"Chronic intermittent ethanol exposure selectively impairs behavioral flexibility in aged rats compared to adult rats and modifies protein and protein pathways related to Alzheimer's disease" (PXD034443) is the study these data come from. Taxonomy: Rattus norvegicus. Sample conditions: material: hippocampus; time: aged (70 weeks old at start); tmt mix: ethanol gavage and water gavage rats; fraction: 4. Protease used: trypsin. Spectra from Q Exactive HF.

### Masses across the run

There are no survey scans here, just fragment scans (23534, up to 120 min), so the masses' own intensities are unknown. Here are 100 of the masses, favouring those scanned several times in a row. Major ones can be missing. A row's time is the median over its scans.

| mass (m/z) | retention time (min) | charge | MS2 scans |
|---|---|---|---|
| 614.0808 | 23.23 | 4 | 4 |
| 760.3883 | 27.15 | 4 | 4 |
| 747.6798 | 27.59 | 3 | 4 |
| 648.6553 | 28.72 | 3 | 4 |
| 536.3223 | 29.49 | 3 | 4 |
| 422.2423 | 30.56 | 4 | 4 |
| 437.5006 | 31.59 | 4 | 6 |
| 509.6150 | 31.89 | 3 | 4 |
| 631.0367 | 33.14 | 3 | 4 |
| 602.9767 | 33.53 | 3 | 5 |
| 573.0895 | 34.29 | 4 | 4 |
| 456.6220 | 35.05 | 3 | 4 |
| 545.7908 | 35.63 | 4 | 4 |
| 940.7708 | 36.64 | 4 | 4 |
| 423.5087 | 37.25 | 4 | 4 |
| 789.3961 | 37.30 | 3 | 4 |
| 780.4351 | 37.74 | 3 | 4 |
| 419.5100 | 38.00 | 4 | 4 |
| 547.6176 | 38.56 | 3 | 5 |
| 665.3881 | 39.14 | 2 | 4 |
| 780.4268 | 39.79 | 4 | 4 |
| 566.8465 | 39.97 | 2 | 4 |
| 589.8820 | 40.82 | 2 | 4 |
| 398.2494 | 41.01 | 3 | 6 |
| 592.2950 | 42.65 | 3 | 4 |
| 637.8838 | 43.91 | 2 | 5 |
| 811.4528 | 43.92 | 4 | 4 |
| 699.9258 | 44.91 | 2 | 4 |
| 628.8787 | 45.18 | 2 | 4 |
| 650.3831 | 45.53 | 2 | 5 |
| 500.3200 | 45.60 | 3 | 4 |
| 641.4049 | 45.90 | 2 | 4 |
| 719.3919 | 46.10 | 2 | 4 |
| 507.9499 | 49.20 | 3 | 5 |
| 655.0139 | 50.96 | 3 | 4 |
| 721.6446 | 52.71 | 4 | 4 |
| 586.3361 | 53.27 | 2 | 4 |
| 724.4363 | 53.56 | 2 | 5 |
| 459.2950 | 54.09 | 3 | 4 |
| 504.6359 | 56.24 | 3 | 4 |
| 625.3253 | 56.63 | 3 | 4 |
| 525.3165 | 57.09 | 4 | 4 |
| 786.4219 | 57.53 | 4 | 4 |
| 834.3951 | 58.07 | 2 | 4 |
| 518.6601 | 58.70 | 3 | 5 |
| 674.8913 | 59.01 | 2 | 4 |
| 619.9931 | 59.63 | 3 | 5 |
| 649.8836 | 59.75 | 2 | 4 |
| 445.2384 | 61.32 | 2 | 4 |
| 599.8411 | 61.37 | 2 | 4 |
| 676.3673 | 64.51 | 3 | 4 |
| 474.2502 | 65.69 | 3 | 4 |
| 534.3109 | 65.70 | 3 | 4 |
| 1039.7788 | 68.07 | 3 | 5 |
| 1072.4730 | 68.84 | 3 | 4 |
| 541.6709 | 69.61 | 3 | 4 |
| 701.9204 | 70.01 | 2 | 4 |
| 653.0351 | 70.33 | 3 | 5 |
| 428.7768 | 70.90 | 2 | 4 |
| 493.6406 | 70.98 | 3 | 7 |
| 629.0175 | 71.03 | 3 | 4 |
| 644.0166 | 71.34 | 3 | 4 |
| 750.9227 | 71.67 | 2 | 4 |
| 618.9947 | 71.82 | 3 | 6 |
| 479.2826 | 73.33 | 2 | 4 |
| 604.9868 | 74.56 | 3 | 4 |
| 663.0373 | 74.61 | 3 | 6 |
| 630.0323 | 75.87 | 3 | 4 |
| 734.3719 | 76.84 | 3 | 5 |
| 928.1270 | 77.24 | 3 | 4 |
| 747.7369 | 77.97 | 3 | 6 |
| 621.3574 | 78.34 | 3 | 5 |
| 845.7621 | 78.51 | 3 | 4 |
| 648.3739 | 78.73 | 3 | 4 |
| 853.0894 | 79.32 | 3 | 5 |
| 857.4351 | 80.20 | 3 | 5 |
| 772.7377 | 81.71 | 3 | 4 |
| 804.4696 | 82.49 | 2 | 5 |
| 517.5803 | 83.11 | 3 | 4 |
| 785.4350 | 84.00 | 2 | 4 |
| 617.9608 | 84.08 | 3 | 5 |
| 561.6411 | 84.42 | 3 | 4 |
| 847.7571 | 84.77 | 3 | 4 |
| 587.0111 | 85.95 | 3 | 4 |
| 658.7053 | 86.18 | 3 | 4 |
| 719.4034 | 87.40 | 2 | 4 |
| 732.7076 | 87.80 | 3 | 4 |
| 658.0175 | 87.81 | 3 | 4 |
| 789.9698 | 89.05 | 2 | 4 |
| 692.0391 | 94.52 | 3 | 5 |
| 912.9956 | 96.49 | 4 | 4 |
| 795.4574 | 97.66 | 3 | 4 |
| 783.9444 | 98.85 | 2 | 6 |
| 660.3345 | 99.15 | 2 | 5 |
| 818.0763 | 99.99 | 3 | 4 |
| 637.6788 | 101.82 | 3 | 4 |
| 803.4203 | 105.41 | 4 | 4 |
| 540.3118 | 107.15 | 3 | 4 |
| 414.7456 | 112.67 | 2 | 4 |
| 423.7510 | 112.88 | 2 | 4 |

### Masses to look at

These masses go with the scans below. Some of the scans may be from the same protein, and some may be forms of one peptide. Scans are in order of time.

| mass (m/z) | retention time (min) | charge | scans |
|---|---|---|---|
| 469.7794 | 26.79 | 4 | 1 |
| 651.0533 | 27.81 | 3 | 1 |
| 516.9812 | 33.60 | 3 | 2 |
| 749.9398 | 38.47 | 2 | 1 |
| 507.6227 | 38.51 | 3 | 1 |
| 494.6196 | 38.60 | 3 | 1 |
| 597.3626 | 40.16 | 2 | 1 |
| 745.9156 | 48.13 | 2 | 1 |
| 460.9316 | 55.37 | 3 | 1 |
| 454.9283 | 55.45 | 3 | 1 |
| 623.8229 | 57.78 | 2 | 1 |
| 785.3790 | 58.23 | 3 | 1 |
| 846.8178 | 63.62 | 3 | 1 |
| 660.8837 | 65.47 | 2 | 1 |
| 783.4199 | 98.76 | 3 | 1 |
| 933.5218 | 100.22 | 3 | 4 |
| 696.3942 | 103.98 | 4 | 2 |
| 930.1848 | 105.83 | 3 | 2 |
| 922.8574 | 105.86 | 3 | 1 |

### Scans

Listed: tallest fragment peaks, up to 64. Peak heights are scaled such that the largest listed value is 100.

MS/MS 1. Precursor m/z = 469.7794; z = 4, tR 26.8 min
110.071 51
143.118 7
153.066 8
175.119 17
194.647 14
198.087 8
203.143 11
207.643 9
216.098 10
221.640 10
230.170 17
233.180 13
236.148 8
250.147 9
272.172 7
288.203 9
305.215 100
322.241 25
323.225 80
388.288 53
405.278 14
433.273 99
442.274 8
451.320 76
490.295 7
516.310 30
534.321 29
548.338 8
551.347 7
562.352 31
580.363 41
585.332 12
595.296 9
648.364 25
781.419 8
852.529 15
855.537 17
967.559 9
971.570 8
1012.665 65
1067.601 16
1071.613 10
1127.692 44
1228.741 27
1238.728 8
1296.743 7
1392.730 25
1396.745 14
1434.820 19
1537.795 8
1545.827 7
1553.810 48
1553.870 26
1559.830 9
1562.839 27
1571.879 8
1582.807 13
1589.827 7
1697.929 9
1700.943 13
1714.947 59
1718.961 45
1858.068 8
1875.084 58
Fragment assignments: 451.320 [y1 +K(+304.21)], 580.363 [y2 +E], 1012.665 [y3 +K(+304.21)], 1127.692 [y4 +D], 1228.741 [y5 +T], 433.273 [b1 +(+304.21)-Q], 534.321 [b2 +T], 648.364 [b3 +N], 1296.743 [b6 +TDK(+304.21)], 562.352 [y2-H2O], 516.310 [b2-H2O], 405.278 [a1], 305.215 [whole tag]
Best match: (+304.21)-QTNTDK(+304.21)EK(+304.21)
ID confidence: 99%

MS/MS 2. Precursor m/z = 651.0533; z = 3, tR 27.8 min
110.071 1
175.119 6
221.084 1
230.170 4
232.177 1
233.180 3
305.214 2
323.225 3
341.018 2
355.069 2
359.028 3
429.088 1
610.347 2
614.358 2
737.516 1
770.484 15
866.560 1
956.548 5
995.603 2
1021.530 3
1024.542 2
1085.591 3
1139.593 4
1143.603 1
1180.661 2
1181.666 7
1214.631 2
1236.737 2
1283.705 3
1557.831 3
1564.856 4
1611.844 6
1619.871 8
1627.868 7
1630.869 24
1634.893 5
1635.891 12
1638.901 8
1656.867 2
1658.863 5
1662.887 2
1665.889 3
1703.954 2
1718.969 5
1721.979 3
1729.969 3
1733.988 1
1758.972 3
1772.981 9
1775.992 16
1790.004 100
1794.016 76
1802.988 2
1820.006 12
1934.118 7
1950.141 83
Fragment assignments: 175.119 [y1 +R], 770.484 [y3 +YK(+304.21)], 956.548 [y5 +AD], 1085.591 [y6 +E], 1214.631 [y7 +E], 737.516 [b1 +(+304.21)-K(+304.21)], 866.560 [b2 +E], 995.603 [b3 +E], 1181.666 [b5 +AD], 305.214 [whole tag]
Best match: (+304.21)-K(+304.21)EEADYK(+304.21)R
ID confidence: 90%

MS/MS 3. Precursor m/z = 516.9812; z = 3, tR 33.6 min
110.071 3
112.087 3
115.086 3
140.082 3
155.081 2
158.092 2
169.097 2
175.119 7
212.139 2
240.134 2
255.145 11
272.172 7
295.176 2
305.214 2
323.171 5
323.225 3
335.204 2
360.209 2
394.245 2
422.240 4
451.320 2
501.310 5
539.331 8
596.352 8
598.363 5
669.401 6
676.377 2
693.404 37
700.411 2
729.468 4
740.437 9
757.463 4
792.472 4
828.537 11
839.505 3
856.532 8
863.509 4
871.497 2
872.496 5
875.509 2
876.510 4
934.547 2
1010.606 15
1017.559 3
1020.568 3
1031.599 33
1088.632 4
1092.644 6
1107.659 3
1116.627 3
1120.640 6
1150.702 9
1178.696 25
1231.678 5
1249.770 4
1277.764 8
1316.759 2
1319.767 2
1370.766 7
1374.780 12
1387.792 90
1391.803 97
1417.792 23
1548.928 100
Fragment assignments: 175.119 [y1 +R], 272.172 [y2 +P], 539.331 [y5 +PAV], 596.352 [y6 +G], 693.404 [y7 +P], 792.472 [y8 +V], 863.509 [y9 +A], 934.547 [y10 +A], 1031.599 [y11 +P], 757.463 [b5], 856.532 [b6 +V], 1010.606 [b8 +PG], 1107.659 [b9 +P], 1178.696 [b10 +A], 1277.764 [b11 +V], 158.092 [y1-NH3], 255.145 [y2-NH3], 676.377 [y7-NH3], 501.310 [b2-NH3], 598.363 [b3-NH3], 669.401 [b4-NH3], 335.204 [b4-NH3 2+], 740.437 [b5-NH3], 839.505 [b6-NH3], 729.468 [a5], 828.537 [a6], 1150.702 [a10], 1249.770 [a11], 1548.928 [p], 240.134 [int. PAA], 323.171 [int. PGPA], 422.240 [int. PGPAV], 112.087 [R-NH3 immonium], 305.214 [whole tag]
Best match: (+304.21)-GRPAAVPGPAVPR
ID confidence: 99%

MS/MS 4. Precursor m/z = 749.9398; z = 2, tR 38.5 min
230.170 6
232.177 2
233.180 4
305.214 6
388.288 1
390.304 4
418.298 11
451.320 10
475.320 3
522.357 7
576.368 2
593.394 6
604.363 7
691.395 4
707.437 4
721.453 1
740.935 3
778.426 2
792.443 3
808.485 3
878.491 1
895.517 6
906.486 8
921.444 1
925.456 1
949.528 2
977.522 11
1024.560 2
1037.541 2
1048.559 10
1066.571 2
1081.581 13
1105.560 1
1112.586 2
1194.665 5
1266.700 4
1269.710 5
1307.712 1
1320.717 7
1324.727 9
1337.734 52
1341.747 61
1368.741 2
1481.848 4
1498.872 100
Fragment assignments: 451.320 [y1 +K(+304.21)], 522.357 [y2 +A], 593.394 [y3 +A], 707.437 [y4 +N], 808.485 [y5 +T], 895.517 [y6 +S], 1024.560 [y7 +E], 1081.581 [y8 +G], 418.298 [b1 +(+304.21)-L], 475.320 [b2 +G], 604.363 [b3 +E], 691.395 [b4 +S], 792.443 [b5 +T], 906.486 [b6 +N], 977.522 [b7 +A], 1048.559 [b8 +A], 878.491 [y6-NH3], 390.304 [a1], 576.368 [a3], 949.528 [a7], 740.935 [p-H2O 2+], 1498.872 [p], 305.214 [whole tag]
Best match: (+304.21)-LGESTNAAK(+304.21)
ID confidence: 99%

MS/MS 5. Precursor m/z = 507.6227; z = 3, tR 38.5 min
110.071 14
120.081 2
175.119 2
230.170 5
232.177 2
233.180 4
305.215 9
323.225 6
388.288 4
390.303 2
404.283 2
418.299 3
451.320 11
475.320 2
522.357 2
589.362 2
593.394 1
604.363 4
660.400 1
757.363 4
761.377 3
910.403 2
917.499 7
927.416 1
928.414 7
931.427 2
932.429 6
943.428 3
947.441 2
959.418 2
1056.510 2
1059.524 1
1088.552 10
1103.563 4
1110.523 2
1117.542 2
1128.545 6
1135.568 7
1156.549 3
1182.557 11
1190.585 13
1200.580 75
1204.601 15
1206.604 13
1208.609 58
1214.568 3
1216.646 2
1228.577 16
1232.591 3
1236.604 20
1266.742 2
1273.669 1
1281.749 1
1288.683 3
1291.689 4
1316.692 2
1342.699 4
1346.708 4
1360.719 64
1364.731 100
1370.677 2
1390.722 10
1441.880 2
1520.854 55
Fragment assignments: no ion series assigned
Best match: no reliable match

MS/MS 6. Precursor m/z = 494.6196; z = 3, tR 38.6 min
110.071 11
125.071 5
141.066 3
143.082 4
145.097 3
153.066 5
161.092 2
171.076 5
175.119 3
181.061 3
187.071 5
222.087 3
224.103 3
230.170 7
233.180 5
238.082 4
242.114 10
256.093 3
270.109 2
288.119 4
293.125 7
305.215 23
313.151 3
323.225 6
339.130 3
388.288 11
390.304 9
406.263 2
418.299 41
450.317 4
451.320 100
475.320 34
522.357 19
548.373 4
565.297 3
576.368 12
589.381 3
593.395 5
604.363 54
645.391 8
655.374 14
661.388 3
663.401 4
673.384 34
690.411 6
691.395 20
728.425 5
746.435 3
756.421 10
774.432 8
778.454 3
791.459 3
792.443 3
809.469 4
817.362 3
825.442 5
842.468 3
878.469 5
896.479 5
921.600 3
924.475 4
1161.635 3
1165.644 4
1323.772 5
Compared with scan 4, the neutral mass is about 17.03 Da lighter. The peaks in common include scan 4's b1, b2, b3, b4, b5, y1, y2 and y3. Moved by the same mass: that scan's y4 to 690.411, y5 to 791.459.
Fragment assignments: 451.320 [y1 +K(+304.21)], 522.357 [y2 +A], 593.395 [y3 +A], 690.411 [y4 +N(-17.03)], 791.459 [y5 +T], 418.299 [b1 +(+304.21)-L], 475.320 [b2 +G], 604.363 [b3 +E], 691.395 [b4 +S], 792.443 [b5 +T], 673.384 [b4-H2O], 774.432 [b5-H2O], 390.304 [a1], 576.368 [a3], 663.401 [a4], 143.082 [int. AA], 187.071 [int. GE], 270.109 [int. TN(-17.03)A], 305.215 [whole tag]
Best match: (+304.21)-LGESTN(-17.03)AAK(+304.21)
ID confidence: 90%

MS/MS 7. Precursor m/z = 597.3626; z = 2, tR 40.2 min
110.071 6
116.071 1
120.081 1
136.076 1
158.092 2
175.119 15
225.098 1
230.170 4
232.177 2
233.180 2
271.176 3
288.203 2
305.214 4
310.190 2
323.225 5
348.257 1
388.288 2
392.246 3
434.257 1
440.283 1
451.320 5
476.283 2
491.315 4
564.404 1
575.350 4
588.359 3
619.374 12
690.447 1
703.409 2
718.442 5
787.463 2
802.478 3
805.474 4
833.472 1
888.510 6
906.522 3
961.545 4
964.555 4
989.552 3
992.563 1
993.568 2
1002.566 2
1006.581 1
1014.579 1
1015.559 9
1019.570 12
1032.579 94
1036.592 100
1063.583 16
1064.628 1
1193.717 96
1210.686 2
Fragment assignments: 175.119 [y1 +R], 288.203 [y2 +L], 476.283 [y4 +ST], 575.350 [y5 +V], 703.409 [y6 +Q], 802.478 [y7 +V], 392.246 [b1 +(+304.21)-S], 491.315 [b2 +V], 619.374 [b3 +Q], 718.442 [b4 +V], 805.474 [b5 +S], 906.522 [b6 +T], 158.092 [y1-NH3], 271.176 [y2-NH3], 787.463 [b5-H2O], 888.510 [b6-H2O], 690.447 [a4], 588.359 [p-H2O 2+], 1193.717 [p], 305.214 [whole tag]
Best match: (+304.21)-SVQVSTLR
ID confidence: 99%

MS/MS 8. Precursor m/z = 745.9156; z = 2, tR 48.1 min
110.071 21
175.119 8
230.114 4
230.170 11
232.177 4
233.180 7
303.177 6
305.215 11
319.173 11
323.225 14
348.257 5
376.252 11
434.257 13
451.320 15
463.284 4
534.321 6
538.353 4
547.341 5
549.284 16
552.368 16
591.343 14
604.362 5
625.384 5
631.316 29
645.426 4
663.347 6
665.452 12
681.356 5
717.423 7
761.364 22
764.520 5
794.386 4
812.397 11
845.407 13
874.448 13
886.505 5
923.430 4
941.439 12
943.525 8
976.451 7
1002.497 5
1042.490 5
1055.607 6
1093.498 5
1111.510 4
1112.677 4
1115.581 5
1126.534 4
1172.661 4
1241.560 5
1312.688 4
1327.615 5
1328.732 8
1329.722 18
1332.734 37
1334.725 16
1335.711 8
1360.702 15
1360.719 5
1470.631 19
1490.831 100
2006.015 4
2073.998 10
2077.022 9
Fragment assignments: 175.119 [y1 +R], 319.173 [y3 +GS], 1002.497 [y12], 1115.581 [y13 +L], 376.252 [b1 +(+304.21)-A], 645.426 [b4 +LGV], 1172.661 [b11], 549.284 [y13-H2O 2+], 348.257 [a1], 1490.831 [p], 305.215 [whole tag]
Best match: (+304.21)-ALGVAVGGGADGSR
ID confidence: 90%

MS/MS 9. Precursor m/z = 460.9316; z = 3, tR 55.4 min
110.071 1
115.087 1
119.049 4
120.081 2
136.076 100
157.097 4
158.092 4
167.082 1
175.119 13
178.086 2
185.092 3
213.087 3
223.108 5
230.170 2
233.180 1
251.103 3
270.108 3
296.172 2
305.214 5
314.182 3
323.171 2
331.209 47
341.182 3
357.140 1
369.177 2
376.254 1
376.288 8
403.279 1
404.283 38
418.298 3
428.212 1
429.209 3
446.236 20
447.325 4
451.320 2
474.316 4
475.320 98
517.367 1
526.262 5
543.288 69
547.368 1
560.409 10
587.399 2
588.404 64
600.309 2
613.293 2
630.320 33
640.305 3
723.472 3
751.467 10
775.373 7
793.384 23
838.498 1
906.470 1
Fragment assignments: 175.119 [y1 +R], 331.209 [y3 +GV], 446.236 [y4 +D], 543.288 [y5 +P], 630.320 [y6 +S], 793.384 [y7 +Y], 906.470 [y8 +I], 404.283 [b1 +(+304.21)-V], 475.320 [b2 +A], 588.404 [b3 +I], 751.467 [b4 +Y], 838.498 [b5 +S], 158.092 [y1-NH3], 314.182 [y3-NH3], 429.209 [y4-NH3], 526.262 [y5-NH3], 613.293 [y6-NH3], 775.373 [y7-H2O], 376.288 [a1], 447.325 [a2], 560.409 [a3], 723.472 [a4], 157.097 [int. GV], 167.082 [int. SP-H2O], 185.092 [int. SP], 213.087 [int. PD], 223.108 [int. YS-CO], 251.103 [int. YS], 270.108 [int. PDG], 357.140 [int. SPDG], 369.177 [int. PDGV], 136.076 [Y immonium], 305.214 [whole tag]
Best match: (+304.21)-VAIYSPDGVR
ID confidence: 99%

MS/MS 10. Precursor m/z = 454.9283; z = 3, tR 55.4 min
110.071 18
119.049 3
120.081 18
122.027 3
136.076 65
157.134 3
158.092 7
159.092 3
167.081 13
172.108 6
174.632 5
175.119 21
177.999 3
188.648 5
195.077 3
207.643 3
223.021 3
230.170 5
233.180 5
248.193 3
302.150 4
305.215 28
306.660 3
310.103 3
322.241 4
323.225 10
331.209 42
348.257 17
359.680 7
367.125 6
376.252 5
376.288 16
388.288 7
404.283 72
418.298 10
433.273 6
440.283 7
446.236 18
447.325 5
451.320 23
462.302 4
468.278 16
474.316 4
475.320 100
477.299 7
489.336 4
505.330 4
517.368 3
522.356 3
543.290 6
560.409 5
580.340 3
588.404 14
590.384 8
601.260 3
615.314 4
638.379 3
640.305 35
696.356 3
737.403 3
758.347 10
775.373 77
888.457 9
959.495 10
Compared with scan 9, this peptide measures about 18.01 Da lighter. Recurring here: that scan's b1, b2, b3, y1, y3, y4 and y5. Shifted by that mass: that scan's y7 to 775.373, y8 to 888.457.
Fragment assignments: 175.119 [y1 +R], 331.209 [y3 +GV], 446.236 [y4 +D], 543.290 [y5 +P], 306.660 [y6 2+ +S(-18.01)], 775.373 [y7 +Y], 888.457 [y8 +I], 959.495 [y9 +A], 404.283 [b1 +(+304.21)-V], 475.320 [b2 +A], 588.404 [b3 +I], 158.092 [y1-NH3], 758.347 [y7-NH3], 376.288 [a1], 447.325 [a2], 560.409 [a3], 167.081 [int. S(-18.01)P], 136.076 [Y immonium], 305.215 [whole tag]
Best match: (+304.21)-VAIYS(-18.01)PDGVR
ID confidence: 90%

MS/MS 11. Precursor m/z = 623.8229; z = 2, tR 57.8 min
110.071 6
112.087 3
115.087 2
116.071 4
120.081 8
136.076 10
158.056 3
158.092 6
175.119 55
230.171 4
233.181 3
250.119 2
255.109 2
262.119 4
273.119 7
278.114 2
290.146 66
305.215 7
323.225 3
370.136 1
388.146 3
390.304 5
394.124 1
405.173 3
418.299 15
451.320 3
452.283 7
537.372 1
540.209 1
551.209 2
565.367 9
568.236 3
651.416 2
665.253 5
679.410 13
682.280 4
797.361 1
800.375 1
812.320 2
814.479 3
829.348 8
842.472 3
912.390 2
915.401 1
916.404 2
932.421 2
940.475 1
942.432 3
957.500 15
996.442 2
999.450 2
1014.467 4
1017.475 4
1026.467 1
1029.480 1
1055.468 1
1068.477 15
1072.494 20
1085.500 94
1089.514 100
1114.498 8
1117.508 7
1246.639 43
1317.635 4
Fragment assignments: 175.119 [y1 +R], 290.146 [y2 +D], 405.173 [y3 +D], 568.236 [y4 +Y], 682.280 [y5 +N], 829.348 [y6 +F], 418.299 [b1 +(+304.21)-L], 565.367 [b2 +F], 679.410 [b3 +N], 842.472 [b4 +Y], 957.500 [b5 +D], 158.092 [y1-NH3], 273.119 [y2-NH3], 388.146 [y3-NH3], 551.209 [y4-NH3], 665.253 [y5-NH3], 812.320 [y6-NH3], 940.475 [b5-NH3], 390.304 [a1], 537.372 [a2], 651.416 [a3], 814.479 [a4], 1246.639 [p], 394.124 [int. YDD], 540.209 [int. FNYD], 112.087 [R-NH3 immonium], 120.081 [F immonium], 136.076 [Y immonium], 305.215 [whole tag]
Best match: (+304.21)-LFNYDDR
ID confidence: 99%

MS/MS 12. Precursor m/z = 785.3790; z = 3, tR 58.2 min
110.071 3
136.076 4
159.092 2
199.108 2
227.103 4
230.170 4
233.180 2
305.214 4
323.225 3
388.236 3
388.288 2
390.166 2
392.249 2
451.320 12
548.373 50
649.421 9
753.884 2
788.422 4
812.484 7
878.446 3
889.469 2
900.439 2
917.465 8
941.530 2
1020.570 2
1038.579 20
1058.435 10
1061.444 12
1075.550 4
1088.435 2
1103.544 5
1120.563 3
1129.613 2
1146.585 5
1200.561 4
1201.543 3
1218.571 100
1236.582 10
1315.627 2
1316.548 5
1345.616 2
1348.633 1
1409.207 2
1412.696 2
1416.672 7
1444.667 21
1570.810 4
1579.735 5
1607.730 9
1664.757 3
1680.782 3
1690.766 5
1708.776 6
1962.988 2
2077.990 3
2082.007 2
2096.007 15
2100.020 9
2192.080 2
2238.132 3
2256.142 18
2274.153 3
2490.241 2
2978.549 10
Fragment assignments: 451.320 [y1 +K(+304.21)], 548.373 [y2 +P], 649.421 [y3 +T], 812.484 [y4 +Y], 941.530 [y5 +E], 1038.579 [y6 +P], 1316.548 [b7], 1020.570 [y6-H2O], 788.422 [b4-H3PO4], 917.465 [b5-H3PO4], 1103.544 [b6-H3PO4], 1218.571 [b7-H3PO4], 1315.627 [b8-H3PO4], 1444.667 [b9-H3PO4], 1607.730 [b10-H3PO4], 1708.776 [b11-H3PO4], 199.108 [int. TP], 227.103 [int. PE], 390.166 [int. PEY], 136.076 [Y immonium], 159.092 [W immonium], 305.214 [whole tag]
Best match: (+304.21)-S(+79.97)REEEWDPEYTPK(+304.21)
ID confidence: 45%
Next best: anything else (55%)

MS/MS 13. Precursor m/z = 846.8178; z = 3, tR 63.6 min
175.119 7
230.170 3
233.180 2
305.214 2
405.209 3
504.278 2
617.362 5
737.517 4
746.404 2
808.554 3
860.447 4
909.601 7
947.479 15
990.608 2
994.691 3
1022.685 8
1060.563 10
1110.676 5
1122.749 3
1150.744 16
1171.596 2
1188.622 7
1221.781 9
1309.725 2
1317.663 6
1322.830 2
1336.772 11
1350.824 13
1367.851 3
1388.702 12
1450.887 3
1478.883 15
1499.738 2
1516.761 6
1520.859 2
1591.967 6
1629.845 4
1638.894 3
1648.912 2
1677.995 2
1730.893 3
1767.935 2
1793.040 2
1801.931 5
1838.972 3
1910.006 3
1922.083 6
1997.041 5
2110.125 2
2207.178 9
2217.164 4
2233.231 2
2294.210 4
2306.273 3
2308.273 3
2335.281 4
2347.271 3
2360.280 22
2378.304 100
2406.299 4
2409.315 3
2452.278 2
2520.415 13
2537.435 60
Fragment assignments: 175.119 [y1 +R], 405.209 [y3 +TE], 504.278 [y4 +V], 617.362 [y5 +L], 746.404 [y6 +E], 860.447 [y7 +N], 947.479 [y8 +S], 1060.563 [y9 +L], 1188.622 [y10 +Q], 1317.663 [y11 +E], 1388.702 [y12 +A], 1516.761 [y13 +Q], 1629.845 [y14 +L], 1730.893 [y15 +T], 1801.931 [y16 +A], 737.517 [b1 +(+304.21)-K(+304.21)], 808.554 [b2 +A], 909.601 [b3 +T], 1022.685 [b4 +L], 1150.744 [b5 +Q], 1221.781 [b6 +A], 1350.824 [b7 +E], 1478.883 [b8 +Q], 1591.967 [b9 +L], 1793.040 [b11 +SN], 1922.083 [b12 +E], 1171.596 [y10-NH3], 1499.738 [y13-NH3], 994.691 [a4], 1122.749 [a5], 1322.830 [a7], 1450.887 [a8], 305.214 [whole tag]
Best match: (+304.21)-K(+304.21)ATLQAEQLSNELVTER
ID confidence: 99%

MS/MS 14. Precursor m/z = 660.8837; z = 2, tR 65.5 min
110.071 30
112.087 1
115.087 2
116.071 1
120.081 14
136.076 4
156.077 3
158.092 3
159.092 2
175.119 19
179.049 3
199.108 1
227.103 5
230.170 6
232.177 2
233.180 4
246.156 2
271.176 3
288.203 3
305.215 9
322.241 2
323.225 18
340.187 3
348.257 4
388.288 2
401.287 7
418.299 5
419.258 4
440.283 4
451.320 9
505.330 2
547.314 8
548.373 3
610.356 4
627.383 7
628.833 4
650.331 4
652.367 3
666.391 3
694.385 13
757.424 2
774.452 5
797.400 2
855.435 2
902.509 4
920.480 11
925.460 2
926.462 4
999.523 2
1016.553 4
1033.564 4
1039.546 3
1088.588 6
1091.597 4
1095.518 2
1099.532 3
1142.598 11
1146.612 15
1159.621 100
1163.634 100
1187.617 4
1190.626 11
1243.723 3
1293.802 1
Fragment assignments: 175.119 [y1 +R], 288.203 [y2 +L], 401.287 [y3 +I], 627.383 [y5 +PE], 774.452 [y6 +F], 902.509 [y7 +Q], 419.258 [b1 +(+304.21)-N], 547.314 [b2 +Q], 694.385 [b3 +F], 920.480 [b5 +PE], 1033.564 [b6 +I], 158.092 [y1-NH3], 271.176 [y2-NH3], 610.356 [y5-NH3], 757.424 [y6-NH3], 666.391 [a3], 652.367 [p-NH3 2+], 340.187 [int. PEI], 112.087 [R-NH3 immonium], 120.081 [F immonium], 305.215 [whole tag]
Best match: (+304.21)-NQFPEILR
ID confidence: 99%

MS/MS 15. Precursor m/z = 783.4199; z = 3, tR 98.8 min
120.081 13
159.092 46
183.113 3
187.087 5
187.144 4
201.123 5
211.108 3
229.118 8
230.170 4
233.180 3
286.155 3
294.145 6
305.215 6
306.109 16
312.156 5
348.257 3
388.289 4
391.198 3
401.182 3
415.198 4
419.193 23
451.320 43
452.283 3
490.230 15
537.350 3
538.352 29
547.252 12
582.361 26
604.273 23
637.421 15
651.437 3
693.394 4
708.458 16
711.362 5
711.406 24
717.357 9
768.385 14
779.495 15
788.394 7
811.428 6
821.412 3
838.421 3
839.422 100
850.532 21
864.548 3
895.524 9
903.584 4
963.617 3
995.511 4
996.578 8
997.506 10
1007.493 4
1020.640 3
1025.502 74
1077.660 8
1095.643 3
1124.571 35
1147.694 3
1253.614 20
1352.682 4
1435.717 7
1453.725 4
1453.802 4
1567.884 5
Fragment assignments: 451.320 [y1 +K(+304.21)], 582.361 [y2 +M], 711.406 [y3 +E], 895.524 [y5 +LA], 996.578 [y6 +T], 1095.643 [y7 +V], 452.283 [b1 +(+304.21)-F], 711.362 [b4 +GSD], 768.385 [b5 +G], 839.422 [b6 +A], 1025.502 [b7 +W], 1124.571 [b8 +V], 1253.614 [b9 +E], 1352.682 [b10 +V], 1453.725 [b11 +T], 693.394 [y3-H2O], 821.412 [b6-H2O], 1007.493 [b7-H2O], 1435.717 [b11-H2O], 811.428 [a6], 997.506 [a7], 183.113 [int. VT-H2O], 201.123 [int. VT], 211.108 [int. VE-H2O], 229.118 [int. VE], 286.155 [int. WV], 415.198 [int. WVE], 120.081 [F immonium], 159.092 [W immonium], 305.215 [whole tag]
Best match: (+304.21)-FGSDGAWVEVTLAEMK(+304.21)
ID confidence: 99%

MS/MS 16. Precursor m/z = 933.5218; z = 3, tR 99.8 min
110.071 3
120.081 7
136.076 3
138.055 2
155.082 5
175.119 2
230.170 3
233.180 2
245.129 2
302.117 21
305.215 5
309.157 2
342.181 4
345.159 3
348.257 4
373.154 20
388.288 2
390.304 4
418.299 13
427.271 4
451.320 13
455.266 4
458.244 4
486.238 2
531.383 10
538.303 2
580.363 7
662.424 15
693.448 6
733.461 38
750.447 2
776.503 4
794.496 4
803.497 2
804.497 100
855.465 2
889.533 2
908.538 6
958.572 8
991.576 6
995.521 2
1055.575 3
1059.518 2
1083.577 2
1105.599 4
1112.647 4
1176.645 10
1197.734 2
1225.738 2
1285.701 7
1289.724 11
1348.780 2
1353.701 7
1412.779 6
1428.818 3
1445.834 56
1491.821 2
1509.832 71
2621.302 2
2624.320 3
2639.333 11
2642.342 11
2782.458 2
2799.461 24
Fragment assignments: 451.320 [y1 +K(+304.21)], 580.363 [y2 +E], 693.448 [y3 +L], 794.496 [y4 +T], 908.538 [y5 +N], 1055.575 [y6 +M(+15.99)], 1412.779 [y9 +PFI], 1509.832 [y10 +P], 418.299 [b1 +(+304.21)-I], 531.383 [b2 +L], 662.424 [b3 +M], 733.461 [b4 +A], 804.497 [b5 +A], 958.572 [b7 +PG], 1105.599 [b8 +M(+15.99)], 1176.645 [b9 +A], 1289.724 [b10 +I], 991.576 [y6-CH4SO], 1348.780 [y9-CH4SO], 1445.834 [y10-CH4SO], 1491.821 [y10-H2O], 1112.647 [b9-CH4SO], 1225.738 [b10-CH4SO], 390.304 [a1], 776.503 [a5], 155.082 [int. PG], 245.129 [int. PF], 302.117 [int. PGM(+15.99)], 342.181 [int. PPF], 373.154 [int. APGM(+15.99)], 455.266 [int. IPPF], 486.238 [int. PGM(+15.99)AI], 120.081 [F immonium], 305.215 [whole tag]
Best match: (+304.21)-ILMAAPGM(+15.99)AIPPFIM(+15.99)NTLEK(+304.21)
ID confidence: 99%

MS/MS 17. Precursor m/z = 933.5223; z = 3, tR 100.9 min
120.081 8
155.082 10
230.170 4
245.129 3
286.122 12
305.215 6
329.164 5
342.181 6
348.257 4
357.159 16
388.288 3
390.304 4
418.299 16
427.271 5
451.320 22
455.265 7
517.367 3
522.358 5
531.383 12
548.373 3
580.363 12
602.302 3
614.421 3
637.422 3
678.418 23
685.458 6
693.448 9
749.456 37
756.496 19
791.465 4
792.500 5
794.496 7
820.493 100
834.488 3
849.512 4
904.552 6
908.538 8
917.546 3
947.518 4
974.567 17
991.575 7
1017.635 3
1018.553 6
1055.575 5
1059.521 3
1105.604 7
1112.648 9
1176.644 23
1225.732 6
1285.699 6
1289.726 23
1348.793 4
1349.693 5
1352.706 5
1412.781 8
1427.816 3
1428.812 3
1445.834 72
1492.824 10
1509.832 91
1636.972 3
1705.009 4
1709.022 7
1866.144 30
The same precursor as scan 16. A modification may sit on another residue here, which would move the fragments between the two sites. The peaks in common include that scan's y1, y2, y3, y4, y5, y6, y9 and y10.
Fragment assignments: 451.320 [y1 +K(+304.21)], 580.363 [y2 +E], 693.448 [y3 +L], 794.496 [y4 +T], 908.538 [y5 +N], 1055.575 [y6 +M(+15.99)], 1412.781 [y9 +PFI], 1509.832 [y10 +P], 418.299 [b1 +(+304.21)-I], 531.383 [b2 +L], 678.418 [b3 +M(+15.99)], 749.456 [b4 +A], 820.493 [b5 +A], 917.546 [b6 +P], 974.567 [b7 +G], 1105.604 [b8 +M], 1176.644 [b9 +A], 1289.726 [b10 +I], 991.575 [y6-CH4SO], 1445.834 [y10-CH4SO], 614.421 [b3-CH4SO], 685.458 [b4-CH4SO], 756.496 [b5-CH4SO], 1112.648 [b9-CH4SO], 1225.732 [b10-CH4SO], 390.304 [a1], 792.500 [a5], 155.082 [int. PG], 245.129 [int. PF], 286.122 [int. PGM], 342.181 [int. PPF], 357.159 [int. APGM], 455.265 [int. IPPF], 602.302 [int. PPFIM(+15.99)], 120.081 [F immonium], 305.215 [whole tag]
Best match: (+304.21)-ILM(+15.99)AAPGMAIPPFIM(+15.99)NTLEK(+304.21)
ID confidence: 99%

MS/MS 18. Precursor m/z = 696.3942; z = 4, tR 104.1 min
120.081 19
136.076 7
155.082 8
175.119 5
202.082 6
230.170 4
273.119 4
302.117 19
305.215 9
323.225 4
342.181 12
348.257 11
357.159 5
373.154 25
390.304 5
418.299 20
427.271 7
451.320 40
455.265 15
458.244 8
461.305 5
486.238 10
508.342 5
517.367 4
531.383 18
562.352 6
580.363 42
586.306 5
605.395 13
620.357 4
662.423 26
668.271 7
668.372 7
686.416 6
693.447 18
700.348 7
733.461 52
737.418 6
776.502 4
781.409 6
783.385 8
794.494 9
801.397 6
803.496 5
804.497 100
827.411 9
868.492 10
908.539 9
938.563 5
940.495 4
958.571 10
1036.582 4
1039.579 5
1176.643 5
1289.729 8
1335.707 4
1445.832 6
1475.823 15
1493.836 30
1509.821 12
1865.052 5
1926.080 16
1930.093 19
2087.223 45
Relative to scan 16, the neutral mass is about 16.00 Da lighter. Shared peaks include scan 16's b7, b9, b10, y1, y2, y3, y4 and y5. Shifted by that mass: scan 16's y6 to 1039.579, y10 to 1493.836.
Fragment assignments: 451.320 [y1 +K(+304.21)], 580.363 [y2 +E], 693.447 [y3 +L], 794.494 [y4 +T], 908.539 [y5 +N], 1039.579 [y6 +M], 1493.836 [y10], 418.299 [b1 +(+304.21)-I], 531.383 [b2 +L], 662.423 [b3 +M], 733.461 [b4 +A], 804.497 [b5 +A], 958.571 [b7 +PG], 1176.643 [b9 +M(+15.99)A], 1289.729 [b10 +I], 562.352 [y2-H2O], 1475.823 [y10-H2O], 390.304 [a1], 776.502 [a5], 155.082 [int. PG], 302.117 [int. PGM(+15.99)], 342.181 [int. PPF], 373.154 [int. APGM(+15.99)], 455.265 [int. IPPF], 486.238 [int. PGM(+15.99)AI], 586.306 [int. PPFIM], 700.348 [int. PPFIMN], 120.081 [F immonium], 305.215 [whole tag]
Best match: (+304.21)-ILMAAPGM(+15.99)AIPPFIMNTLEK(+304.21)
ID confidence: 99%

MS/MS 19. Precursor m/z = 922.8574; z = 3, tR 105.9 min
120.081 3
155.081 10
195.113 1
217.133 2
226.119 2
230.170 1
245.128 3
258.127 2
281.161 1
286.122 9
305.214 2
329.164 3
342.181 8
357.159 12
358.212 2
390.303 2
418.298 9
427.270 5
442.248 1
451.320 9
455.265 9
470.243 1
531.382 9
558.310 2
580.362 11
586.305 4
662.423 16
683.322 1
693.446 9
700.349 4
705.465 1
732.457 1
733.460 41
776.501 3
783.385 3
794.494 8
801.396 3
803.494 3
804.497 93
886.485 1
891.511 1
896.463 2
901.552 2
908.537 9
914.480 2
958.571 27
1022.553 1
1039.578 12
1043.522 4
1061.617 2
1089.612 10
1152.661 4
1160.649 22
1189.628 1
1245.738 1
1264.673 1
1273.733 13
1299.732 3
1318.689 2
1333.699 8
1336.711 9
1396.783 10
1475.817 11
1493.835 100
Against scan 18, this peptide measures about 16.00 Da lighter. Recurring here: that scan's b7, y1, y2, y3, y4, y5, y6 and y10. Moved by the same mass: scan 18's b9 to 1160.649, b10 to 1273.733.
Fragment assignments: 451.320 [y1 +K(+304.21)], 580.362 [y2 +E], 693.446 [y3 +L], 794.494 [y4 +T], 908.537 [y5 +N], 1039.578 [y6 +M], 1152.661 [y7 +I], 1299.732 [y8 +F], 1396.783 [y9 +P], 1493.835 [y10 +P], 418.298 [b1 +(+304.21)-I], 531.382 [b2 +L], 662.423 [b3 +M], 733.460 [b4 +A], 804.497 [b5 +A], 901.552 [b6 +P], 958.571 [b7 +G], 1089.612 [b8 +M], 1160.649 [b9 +A], 1273.733 [b10 +I], 891.511 [y5-NH3], 1022.553 [y6-NH3], 1475.817 [y10-H2O], 390.303 [a1], 705.465 [a4], 776.501 [a5], 1061.617 [a8], 1245.738 [a10], 155.081 [int. PG], 195.113 [int. PP], 217.133 [int. PF-CO], 226.119 [int. APG], 245.128 [int. PF], 286.122 [int. PGM], 342.181 [int. PPF], 357.159 [int. APGM], 358.212 [int. PFI], 455.265 [int. IPPF], 470.243 [int. PGMAI], 586.305 [int. PPFIM], 700.349 [int. PPFIMN], 120.081 [F immonium], 305.214 [whole tag]
Best match: (+304.21)-ILMAAPGMAIPPFIMNTLEK(+304.21)
ID confidence: 99%

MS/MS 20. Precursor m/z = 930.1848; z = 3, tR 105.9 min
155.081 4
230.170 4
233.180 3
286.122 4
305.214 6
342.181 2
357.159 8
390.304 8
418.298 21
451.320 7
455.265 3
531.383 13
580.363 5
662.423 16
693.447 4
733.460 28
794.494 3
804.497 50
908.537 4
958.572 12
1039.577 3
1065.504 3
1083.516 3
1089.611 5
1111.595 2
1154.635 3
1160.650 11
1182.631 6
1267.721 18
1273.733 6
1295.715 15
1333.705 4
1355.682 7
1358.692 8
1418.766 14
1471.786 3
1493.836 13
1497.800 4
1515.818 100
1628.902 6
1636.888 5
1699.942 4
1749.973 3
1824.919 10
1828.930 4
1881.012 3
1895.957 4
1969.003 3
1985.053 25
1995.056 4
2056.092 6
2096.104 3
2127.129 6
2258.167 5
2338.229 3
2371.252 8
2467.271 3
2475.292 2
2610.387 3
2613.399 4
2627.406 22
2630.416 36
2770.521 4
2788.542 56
Fragment assignments: no ion series assigned
Best match: none found

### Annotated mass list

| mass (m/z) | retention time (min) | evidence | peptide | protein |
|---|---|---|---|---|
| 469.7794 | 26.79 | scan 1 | (+304.21)-QTNTDK(+304.21)EK(+304.21) | Thrap3 |
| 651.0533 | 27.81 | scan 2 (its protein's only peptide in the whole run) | (+304.21)-K(+304.21)EEADYK(+304.21)R | Dnal4 (rests on one peptide) |
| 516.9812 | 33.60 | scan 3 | (+304.21)-GRPAAVPGPAVPR | Magee1 |
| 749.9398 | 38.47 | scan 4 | (+304.21)-LGESTNAAK(+304.21) | Sfxn1 |
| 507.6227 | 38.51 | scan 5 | not assigned | - |
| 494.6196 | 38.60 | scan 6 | (+304.21)-LGESTN(-17.03)AAK(+304.21) | Sfxn1 |
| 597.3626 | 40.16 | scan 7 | (+304.21)-SVQVSTLR | Arpc1a |
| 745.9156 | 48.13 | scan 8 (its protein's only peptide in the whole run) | (+304.21)-ALGVAVGGGADGSR | Stx18 (rests on one peptide) |
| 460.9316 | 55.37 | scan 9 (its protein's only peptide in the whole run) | (+304.21)-VAIYSPDGVR | Mcu (rests on one peptide) |
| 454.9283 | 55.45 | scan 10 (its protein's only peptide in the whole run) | (+304.21)-VAIYS(-18.01)PDGVR | Mcu (rests on one peptide) |
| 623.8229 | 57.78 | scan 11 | (+304.21)-LFNYDDR | Arpc1a |
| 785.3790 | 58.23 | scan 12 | (+304.21)-S(+79.97)REEEWDPEYTPK(+304.21) (only a guess) | Thrap3, if the peptide is right |
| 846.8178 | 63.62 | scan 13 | (+304.21)-K(+304.21)ATLQAEQLSNELVTER | Myh11 |
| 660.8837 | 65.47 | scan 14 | (+304.21)-NQFPEILR | Magee1 |
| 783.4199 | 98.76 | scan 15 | (+304.21)-FGSDGAWVEVTLAEMK(+304.21) | Pgbd5 |
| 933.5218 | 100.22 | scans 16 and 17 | (+304.21)-ILM(+15.99)AAPGMAIPPFIM(+15.99)NTLEK(+304.21) | Sfxn1 |
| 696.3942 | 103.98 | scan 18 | (+304.21)-ILMAAPGM(+15.99)AIPPFIMNTLEK(+304.21) | Sfxn1 |
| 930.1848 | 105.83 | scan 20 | not assigned | - |
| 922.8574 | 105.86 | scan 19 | (+304.21)-ILMAAPGMAIPPFIMNTLEK(+304.21) | Sfxn1 |

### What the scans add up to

- Scans 3 and 14: 2 peptides of Melanoma-associated antigen E1 (Magee1, A1A5P9). These scans cover residues 25-37 and 503-510 of its 933 residues.
- Scans 4, 6, 16, 17, 18 and 19: 2 peptides of Sideroflexin-1 (Sfxn1, Q63965). These scans cover residues 215-223 and 234-253 of its 322 residues.
- Scans 7 and 11: 2 peptides of Actin-related protein 2/3 complex subunit 1A (Arpc1a, Q99PD4). These scans cover residues 236-243 and 271-277 of its 370 residues.